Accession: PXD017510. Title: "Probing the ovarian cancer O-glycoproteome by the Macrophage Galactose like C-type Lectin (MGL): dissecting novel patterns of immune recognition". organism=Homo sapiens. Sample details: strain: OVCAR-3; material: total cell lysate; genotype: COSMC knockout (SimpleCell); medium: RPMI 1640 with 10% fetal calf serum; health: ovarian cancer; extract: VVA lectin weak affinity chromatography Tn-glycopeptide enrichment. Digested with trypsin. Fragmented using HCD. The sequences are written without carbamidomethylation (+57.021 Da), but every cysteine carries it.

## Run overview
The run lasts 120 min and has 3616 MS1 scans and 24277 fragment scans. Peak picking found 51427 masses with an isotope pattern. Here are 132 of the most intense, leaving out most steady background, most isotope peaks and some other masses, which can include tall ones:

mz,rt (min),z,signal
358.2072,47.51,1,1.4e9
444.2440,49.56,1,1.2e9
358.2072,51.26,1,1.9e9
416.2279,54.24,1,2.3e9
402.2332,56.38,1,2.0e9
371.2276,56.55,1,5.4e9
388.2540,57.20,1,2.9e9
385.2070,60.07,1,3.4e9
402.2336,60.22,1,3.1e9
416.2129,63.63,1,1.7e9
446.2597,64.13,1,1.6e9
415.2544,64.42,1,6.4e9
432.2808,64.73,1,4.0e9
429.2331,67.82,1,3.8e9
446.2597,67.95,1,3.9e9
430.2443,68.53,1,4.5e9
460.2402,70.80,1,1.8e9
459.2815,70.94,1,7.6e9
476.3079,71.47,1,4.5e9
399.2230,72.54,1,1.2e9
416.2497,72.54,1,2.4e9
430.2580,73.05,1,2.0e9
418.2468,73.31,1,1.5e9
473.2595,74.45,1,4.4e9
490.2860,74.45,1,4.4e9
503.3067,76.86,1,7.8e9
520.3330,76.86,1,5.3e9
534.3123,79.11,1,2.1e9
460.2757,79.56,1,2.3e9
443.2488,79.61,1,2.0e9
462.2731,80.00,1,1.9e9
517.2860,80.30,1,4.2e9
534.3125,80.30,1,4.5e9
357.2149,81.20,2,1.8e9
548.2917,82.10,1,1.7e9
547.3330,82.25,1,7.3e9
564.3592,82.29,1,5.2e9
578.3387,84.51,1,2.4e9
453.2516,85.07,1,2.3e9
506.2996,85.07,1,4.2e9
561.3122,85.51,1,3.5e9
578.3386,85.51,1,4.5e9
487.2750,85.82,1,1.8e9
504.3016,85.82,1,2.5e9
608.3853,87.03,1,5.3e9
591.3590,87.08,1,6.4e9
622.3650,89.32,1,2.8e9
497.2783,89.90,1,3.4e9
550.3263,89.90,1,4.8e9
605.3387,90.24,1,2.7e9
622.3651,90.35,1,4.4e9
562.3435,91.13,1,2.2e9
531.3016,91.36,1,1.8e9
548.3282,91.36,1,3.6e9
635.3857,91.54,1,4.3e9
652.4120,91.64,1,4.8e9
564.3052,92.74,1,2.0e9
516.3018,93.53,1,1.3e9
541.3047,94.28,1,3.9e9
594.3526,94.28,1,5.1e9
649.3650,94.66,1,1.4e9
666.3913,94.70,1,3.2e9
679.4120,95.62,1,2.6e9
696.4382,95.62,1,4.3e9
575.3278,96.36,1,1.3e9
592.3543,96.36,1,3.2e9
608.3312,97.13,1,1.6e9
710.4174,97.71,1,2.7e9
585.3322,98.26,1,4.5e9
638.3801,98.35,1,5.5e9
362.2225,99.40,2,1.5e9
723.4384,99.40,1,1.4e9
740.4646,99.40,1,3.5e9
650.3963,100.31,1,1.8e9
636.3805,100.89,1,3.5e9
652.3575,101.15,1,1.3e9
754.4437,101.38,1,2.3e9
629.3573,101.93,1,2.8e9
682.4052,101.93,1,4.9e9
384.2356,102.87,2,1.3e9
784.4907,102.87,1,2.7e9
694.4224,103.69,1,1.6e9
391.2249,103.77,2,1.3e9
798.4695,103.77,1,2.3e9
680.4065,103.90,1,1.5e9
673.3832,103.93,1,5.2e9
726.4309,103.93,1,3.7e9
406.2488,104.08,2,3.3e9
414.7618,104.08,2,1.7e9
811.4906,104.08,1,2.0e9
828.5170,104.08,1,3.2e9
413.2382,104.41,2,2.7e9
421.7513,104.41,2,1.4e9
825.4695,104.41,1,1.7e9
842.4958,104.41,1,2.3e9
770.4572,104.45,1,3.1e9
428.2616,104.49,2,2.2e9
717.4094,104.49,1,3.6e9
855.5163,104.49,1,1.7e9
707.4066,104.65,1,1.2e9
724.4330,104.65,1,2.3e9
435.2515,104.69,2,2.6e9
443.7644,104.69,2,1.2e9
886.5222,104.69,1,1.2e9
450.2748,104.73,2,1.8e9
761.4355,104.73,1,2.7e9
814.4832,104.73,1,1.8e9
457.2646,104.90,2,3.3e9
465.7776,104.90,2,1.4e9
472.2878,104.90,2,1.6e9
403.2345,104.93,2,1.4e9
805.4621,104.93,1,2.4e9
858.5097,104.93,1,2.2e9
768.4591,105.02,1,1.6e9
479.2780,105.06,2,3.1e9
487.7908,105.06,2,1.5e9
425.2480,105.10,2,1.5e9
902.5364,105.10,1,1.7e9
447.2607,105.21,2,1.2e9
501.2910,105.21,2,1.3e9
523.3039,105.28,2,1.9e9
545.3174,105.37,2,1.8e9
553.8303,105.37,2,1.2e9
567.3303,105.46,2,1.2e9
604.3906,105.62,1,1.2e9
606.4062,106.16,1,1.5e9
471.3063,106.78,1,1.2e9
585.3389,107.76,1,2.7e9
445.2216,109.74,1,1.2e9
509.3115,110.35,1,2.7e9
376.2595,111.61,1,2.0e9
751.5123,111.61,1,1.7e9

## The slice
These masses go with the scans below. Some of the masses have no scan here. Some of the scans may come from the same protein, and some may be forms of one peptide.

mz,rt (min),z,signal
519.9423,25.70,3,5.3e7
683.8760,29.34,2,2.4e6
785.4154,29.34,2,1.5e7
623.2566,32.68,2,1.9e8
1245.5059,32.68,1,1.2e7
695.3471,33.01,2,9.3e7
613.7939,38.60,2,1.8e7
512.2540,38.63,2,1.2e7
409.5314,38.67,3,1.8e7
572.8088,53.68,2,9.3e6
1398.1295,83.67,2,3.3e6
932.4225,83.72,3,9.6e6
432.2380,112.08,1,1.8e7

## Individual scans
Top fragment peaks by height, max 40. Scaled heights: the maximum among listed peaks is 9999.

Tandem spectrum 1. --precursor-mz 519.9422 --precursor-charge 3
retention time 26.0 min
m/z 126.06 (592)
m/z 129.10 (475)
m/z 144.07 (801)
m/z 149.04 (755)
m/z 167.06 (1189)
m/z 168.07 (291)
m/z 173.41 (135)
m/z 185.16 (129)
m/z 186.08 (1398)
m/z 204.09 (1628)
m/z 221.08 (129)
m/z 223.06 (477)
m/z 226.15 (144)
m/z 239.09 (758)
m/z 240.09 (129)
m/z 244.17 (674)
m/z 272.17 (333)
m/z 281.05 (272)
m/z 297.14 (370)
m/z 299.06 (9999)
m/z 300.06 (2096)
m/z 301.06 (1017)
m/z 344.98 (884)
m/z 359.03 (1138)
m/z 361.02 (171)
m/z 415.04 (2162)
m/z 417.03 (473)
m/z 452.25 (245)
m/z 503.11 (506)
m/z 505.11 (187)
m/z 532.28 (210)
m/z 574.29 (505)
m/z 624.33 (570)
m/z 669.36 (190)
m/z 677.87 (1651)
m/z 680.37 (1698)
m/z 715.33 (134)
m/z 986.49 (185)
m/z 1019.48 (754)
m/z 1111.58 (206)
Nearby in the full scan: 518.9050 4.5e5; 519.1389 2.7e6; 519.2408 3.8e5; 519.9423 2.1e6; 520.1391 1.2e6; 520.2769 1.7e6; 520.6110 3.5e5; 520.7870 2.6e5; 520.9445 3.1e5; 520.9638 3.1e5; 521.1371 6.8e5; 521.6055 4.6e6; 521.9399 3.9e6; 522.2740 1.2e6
Annotation:
1019.48 y5
574.29 y6^2
129.10 y1-H2O
Plausible peptides:
1. LPSLKHQS[+203.0794]N[+203.0794]K (very low, 35%)

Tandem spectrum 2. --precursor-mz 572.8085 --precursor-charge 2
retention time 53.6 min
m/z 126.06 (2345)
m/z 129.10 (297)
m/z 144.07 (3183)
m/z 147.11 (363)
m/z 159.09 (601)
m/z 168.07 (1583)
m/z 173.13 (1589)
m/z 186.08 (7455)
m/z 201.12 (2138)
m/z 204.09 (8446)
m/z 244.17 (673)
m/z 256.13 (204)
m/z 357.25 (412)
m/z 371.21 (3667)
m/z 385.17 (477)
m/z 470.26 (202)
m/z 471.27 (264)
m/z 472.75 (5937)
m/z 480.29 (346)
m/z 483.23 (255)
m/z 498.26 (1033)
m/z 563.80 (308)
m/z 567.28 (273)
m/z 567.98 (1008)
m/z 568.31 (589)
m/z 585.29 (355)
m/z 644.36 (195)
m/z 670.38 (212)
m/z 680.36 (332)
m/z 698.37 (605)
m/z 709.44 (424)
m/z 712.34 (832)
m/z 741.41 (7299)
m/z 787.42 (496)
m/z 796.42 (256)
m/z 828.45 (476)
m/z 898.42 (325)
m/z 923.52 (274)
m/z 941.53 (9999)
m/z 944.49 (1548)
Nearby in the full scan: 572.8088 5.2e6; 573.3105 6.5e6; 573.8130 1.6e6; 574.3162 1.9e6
Annotation:
147.11 y1
244.17 y2
357.25 y3
644.36 y6
741.41 y7
371.21 y7^2
129.10 y1-H2O
563.80 prec-H2O^2
Plausible peptides:
1. LS[+203.0794]PASELPK (very low, 35%)
2. LSPAS[+203.0794]ELPK (very low, 5%)

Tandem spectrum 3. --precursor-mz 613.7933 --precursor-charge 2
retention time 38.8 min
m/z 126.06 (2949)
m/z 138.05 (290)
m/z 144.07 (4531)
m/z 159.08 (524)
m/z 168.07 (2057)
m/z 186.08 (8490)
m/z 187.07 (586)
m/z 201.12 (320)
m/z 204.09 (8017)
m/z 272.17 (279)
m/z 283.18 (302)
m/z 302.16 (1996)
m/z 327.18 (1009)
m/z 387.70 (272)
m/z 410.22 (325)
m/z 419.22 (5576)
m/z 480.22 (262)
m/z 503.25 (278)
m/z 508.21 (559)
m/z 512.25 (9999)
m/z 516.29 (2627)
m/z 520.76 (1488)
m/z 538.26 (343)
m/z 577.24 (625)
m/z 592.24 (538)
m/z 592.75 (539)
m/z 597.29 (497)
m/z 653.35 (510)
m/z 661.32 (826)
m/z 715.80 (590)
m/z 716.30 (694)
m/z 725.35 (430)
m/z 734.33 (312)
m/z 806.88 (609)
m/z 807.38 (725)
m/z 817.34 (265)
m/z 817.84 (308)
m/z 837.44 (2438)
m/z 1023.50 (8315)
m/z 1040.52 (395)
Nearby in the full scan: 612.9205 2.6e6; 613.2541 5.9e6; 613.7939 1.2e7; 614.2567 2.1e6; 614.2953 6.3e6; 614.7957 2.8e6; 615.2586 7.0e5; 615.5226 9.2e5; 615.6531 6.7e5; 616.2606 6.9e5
Annotation:
272.17 y2
516.29 y4
653.35 y5
327.18 y5^2
1040.52 y7
520.76 y7^2
187.07 b2
159.08 a2
Plausible peptides:
1. GEPS[+203.0794]HPFPR (low, 40%)

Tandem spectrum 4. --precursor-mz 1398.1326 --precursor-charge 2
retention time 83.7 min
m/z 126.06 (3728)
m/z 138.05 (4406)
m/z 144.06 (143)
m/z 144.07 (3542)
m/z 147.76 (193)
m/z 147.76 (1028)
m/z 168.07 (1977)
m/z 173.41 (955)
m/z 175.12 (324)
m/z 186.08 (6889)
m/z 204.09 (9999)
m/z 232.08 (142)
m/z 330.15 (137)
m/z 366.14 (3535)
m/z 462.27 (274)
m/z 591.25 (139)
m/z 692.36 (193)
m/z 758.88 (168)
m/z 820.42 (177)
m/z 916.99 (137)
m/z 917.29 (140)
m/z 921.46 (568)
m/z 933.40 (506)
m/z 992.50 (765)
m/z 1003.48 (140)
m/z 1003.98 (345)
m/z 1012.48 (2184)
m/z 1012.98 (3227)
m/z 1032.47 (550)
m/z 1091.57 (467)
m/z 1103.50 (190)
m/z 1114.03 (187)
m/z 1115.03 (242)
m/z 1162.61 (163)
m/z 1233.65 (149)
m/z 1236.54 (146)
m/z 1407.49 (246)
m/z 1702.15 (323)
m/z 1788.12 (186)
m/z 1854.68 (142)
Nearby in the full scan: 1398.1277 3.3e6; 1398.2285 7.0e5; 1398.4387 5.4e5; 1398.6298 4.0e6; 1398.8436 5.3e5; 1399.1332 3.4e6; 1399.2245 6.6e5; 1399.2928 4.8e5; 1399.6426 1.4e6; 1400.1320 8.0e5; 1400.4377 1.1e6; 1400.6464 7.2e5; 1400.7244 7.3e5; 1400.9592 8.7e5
Annotation:
175.12 y1
462.27 y4
692.36 y6
820.42 y7
921.46 y8
992.50 y9
1091.57 y10
1162.61 y11
1233.65 y12
591.25 b5
933.40 b9
1032.47 b10
1103.50 b11
138.05 ox HexNAc fragment
144.07 ox HexNAc fragment
168.07 ox HexNAc-2H2O
186.08 ox HexNAc-H2O
204.09 ox HexNAc
366.14 ox HexHexNAc
1012.48 Y0^2
1114.03 Y1^2
1012.98 Y0^2 iso1
Plausible peptides:
1. SCLTEAEAAVATQETSTVR + O-linked sugar of composition HexNAc3Hex1 (+771.291 Da) (site open) (high, 90%)

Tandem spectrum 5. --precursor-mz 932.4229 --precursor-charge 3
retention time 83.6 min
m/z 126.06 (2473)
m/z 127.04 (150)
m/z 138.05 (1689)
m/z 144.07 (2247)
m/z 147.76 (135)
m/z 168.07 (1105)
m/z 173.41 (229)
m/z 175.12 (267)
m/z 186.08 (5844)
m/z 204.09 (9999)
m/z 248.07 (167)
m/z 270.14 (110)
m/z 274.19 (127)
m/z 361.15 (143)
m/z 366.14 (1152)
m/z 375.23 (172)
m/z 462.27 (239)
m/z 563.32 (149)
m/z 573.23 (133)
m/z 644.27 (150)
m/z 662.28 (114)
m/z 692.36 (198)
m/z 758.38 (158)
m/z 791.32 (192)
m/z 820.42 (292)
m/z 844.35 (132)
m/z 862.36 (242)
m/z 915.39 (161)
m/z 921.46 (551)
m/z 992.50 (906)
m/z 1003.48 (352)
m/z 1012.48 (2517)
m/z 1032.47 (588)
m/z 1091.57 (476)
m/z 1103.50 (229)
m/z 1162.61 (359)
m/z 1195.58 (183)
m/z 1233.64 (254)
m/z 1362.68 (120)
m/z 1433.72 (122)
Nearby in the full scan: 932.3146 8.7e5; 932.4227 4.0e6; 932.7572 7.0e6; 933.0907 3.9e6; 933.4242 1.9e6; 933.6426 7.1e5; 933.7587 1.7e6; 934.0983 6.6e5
Annotation:
175.12 y1
274.19 y2
375.23 y3
462.27 y4
563.32 y5
692.36 y6
820.42 y7
921.46 y8
992.50 y9
1091.57 y10
1162.61 y11
1233.64 y12
1362.68 y13
1433.72 y14
248.07 b2
361.15 b3
662.28 b6
791.32 b7
862.36 b8
1032.47 b10
1103.50 b11
573.23 b5-H2O
644.27 b6-H2O
844.35 b8-H2O
915.39 b9-H2O
138.05 ox HexNAc fragment
144.07 ox HexNAc fragment
168.07 ox HexNAc-2H2O
186.08 ox HexNAc-H2O
204.09 ox HexNAc
366.14 ox HexHexNAc
1012.48 Y0^2
Plausible peptides:
1. SCLTEAEAAVATQETSTVR plus O-linked sugar of composition HexNAc3Hex1 (+771.291 Da), site not determined (high, 90%)

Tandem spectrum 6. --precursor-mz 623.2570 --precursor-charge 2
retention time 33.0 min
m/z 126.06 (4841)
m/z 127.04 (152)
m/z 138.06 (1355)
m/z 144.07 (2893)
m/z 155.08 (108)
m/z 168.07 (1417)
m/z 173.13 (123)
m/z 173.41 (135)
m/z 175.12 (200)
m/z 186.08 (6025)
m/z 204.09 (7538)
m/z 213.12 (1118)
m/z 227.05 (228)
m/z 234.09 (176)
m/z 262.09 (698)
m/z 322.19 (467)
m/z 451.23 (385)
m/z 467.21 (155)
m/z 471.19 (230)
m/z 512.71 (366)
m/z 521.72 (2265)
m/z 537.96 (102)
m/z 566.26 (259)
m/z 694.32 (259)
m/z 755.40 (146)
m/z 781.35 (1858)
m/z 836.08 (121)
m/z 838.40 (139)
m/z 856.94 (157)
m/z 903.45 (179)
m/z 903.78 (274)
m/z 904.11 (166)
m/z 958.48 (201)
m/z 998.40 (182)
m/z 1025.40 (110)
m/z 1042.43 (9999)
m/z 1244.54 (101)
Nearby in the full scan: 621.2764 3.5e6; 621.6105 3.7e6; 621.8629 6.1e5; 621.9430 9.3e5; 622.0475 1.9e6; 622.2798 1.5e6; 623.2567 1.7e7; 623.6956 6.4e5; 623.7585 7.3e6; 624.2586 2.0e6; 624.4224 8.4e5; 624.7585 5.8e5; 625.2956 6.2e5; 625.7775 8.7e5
Annotation:
175.12 y1
322.19 y2
451.23 y3
566.26 y4
694.32 y5
781.35 y6
471.19 y7^2
262.09 b2
234.09 a2
138.06 ox HexNAc fragment
144.07 ox HexNAc fragment
168.07 ox HexNAc-2H2O
186.08 ox HexNAc-H2O
204.09 ox HexNAc
521.72 Y0^2
1042.43 Y0
Plausible peptides:
1. TCSQDEFR plus O-linked sugar of composition HexNAc1 (+203.079 Da), site not determined (high, 90%)

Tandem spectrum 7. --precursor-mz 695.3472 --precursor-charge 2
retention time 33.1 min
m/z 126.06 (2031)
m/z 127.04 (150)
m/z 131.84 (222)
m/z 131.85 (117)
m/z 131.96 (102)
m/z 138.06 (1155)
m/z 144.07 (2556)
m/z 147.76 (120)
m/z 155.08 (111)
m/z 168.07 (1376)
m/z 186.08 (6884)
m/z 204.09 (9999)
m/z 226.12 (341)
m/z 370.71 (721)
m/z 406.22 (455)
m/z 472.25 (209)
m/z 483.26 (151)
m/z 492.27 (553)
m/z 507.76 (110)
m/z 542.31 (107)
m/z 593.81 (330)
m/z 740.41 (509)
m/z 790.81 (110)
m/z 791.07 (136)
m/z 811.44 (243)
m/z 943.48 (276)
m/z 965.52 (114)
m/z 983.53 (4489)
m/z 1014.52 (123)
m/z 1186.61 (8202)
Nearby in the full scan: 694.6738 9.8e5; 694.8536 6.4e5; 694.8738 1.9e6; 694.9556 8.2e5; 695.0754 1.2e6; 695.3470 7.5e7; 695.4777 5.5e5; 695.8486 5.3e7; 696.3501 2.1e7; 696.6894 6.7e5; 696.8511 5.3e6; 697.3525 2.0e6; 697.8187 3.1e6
Annotation: none made
Plausible peptides: unknown

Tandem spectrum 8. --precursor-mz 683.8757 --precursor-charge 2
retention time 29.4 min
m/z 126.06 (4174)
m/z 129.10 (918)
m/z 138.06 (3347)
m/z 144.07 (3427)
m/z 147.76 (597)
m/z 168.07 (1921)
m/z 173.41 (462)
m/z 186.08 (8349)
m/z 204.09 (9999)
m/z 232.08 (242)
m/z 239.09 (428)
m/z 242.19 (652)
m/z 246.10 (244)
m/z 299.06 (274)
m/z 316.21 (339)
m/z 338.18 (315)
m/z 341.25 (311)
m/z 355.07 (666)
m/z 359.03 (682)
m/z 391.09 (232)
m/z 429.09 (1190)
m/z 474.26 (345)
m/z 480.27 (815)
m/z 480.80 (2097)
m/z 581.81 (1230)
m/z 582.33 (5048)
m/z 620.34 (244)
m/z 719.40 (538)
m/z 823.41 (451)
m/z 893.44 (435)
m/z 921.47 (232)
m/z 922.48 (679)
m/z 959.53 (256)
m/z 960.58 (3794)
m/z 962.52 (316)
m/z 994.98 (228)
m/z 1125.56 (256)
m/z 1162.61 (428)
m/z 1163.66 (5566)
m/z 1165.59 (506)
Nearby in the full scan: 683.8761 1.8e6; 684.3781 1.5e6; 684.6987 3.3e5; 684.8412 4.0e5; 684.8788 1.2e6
Annotation: none made
Plausible peptides: unassigned

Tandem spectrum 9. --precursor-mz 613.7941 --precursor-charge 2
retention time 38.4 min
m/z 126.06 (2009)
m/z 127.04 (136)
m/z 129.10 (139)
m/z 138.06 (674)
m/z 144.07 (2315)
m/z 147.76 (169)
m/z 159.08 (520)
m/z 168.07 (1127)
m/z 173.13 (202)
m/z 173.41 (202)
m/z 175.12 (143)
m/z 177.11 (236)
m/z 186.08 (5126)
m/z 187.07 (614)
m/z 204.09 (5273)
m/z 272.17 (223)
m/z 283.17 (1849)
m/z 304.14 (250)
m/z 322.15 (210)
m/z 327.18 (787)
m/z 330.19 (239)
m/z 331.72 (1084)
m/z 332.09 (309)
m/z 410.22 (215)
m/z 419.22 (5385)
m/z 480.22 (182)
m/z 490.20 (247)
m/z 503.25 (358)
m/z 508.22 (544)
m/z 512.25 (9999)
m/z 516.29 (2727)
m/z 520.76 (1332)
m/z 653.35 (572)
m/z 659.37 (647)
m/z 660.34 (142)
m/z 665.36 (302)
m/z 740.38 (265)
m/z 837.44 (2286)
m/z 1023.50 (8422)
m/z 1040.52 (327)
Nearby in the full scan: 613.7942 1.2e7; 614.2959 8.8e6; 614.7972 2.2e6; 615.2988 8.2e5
Annotation:
175.12 y1
272.17 y2
516.29 y4
653.35 y5
327.18 y5^2
740.38 y6
837.44 y7
419.22 y7^2
187.07 b2
508.22 b5
410.22 y7-H2O^2
490.20 b5-H2O
159.08 a2
480.22 a5
138.06 ox HexNAc fragment
144.07 ox HexNAc fragment
168.07 ox HexNAc-2H2O
186.08 ox HexNAc-H2O
204.09 ox HexNAc
512.25 Y0^2
1023.50 Y0
304.14 internal-PSH-H2O
322.15 internal-PSH
Plausible peptides:
1. GEPS[+203.0794]HPFPR (high, 90%)

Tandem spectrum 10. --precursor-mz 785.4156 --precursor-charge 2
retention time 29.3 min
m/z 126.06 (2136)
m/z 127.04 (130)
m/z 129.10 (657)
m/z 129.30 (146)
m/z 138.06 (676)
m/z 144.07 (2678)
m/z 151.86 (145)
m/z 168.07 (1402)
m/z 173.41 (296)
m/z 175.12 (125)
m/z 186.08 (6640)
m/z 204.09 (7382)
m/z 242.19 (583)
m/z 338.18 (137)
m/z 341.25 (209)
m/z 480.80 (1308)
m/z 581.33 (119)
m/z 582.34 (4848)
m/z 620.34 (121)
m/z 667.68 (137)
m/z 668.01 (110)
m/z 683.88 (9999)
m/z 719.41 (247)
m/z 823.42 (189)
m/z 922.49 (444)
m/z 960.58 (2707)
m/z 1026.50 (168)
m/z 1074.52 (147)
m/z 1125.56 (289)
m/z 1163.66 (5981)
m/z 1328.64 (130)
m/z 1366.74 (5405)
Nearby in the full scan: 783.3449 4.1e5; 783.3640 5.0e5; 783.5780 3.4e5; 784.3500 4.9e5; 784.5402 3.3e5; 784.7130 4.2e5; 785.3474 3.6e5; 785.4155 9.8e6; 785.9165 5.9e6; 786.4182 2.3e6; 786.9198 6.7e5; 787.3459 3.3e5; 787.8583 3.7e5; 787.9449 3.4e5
Annotation: none made
Plausible peptides: no confident match

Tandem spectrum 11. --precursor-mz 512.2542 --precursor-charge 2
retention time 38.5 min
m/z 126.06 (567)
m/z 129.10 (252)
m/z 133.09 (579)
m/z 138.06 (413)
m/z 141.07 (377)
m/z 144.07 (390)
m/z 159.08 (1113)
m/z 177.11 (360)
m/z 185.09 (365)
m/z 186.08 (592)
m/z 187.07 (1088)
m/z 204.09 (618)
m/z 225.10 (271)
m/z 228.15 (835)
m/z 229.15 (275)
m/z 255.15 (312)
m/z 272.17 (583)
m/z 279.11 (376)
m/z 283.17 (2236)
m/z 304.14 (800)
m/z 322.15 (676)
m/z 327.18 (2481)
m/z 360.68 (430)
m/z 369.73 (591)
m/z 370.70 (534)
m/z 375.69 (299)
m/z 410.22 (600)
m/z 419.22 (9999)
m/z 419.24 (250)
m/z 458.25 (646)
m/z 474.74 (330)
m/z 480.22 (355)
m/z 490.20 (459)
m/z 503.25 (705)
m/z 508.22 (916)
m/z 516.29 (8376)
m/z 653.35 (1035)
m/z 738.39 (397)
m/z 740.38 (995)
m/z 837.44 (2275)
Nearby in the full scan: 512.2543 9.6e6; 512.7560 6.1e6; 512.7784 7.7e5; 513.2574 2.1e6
Annotation:
272.17 y2
419.24 y3
516.29 y4
653.35 y5
327.18 y5^2
740.38 y6
370.70 y6^2
837.44 y7
419.22 y7^2
187.07 b2
508.22 b5
255.15 y2-NH3
410.22 y7-H2O^2
474.74 y8-H2O^2
490.20 b5-H2O
159.08 a2
480.22 a5
503.25 prec-H2O^2
185.09 internal-PS
225.10 internal-SH
304.14 internal-PSH-H2O
322.15 internal-PSH
Plausible peptides:
1. GEPSHPFPR (very high, 99%)

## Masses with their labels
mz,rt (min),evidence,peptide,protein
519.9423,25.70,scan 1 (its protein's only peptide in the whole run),LPSLKHQS[+203.0794]N[+203.0794]K (only a guess),"BIRC6, if the peptide is right (rests on one peptide)"
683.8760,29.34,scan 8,not assigned,-
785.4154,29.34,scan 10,not assigned,-
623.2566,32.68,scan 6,TCSQDEFR with O-linked sugar of composition HexNAc1 (+203.079 Da) (unlocalised),LDLR
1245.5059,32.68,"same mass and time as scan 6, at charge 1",TCSQDEFR + O-linked sugar of composition HexNAc1 (+203.079 Da) (site open),LDLR
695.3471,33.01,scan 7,not assigned,-
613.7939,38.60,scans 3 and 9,GEPS[+203.0794]HPFPR,MEGF9
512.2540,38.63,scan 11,GEPSHPFPR,MEGF9
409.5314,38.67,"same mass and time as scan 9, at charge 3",GEPS[+203.0794]HPFPR,MEGF9
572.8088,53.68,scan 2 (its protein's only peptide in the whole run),LS[+203.0794]PASELPK (only a guess),"CSPG5, if the peptide is right (rests on one peptide)"
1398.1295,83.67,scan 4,"SCLTEAEAAVATQETSTVR and O-linked sugar of composition HexNAc3Hex1 (+771.291 Da), position not fixed by the fragments",LDLR
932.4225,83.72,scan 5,"SCLTEAEAAVATQETSTVR plus O-linked sugar of composition HexNAc3Hex1 (+771.291 Da), site not determined",LDLR
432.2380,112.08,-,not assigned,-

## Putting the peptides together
- Scans 4, 5 and 6: 2 peptides of Low-density lipoprotein receptor (LDLR, P01130). These scans cover residues 108-115 and 710-728 of its 860 residues.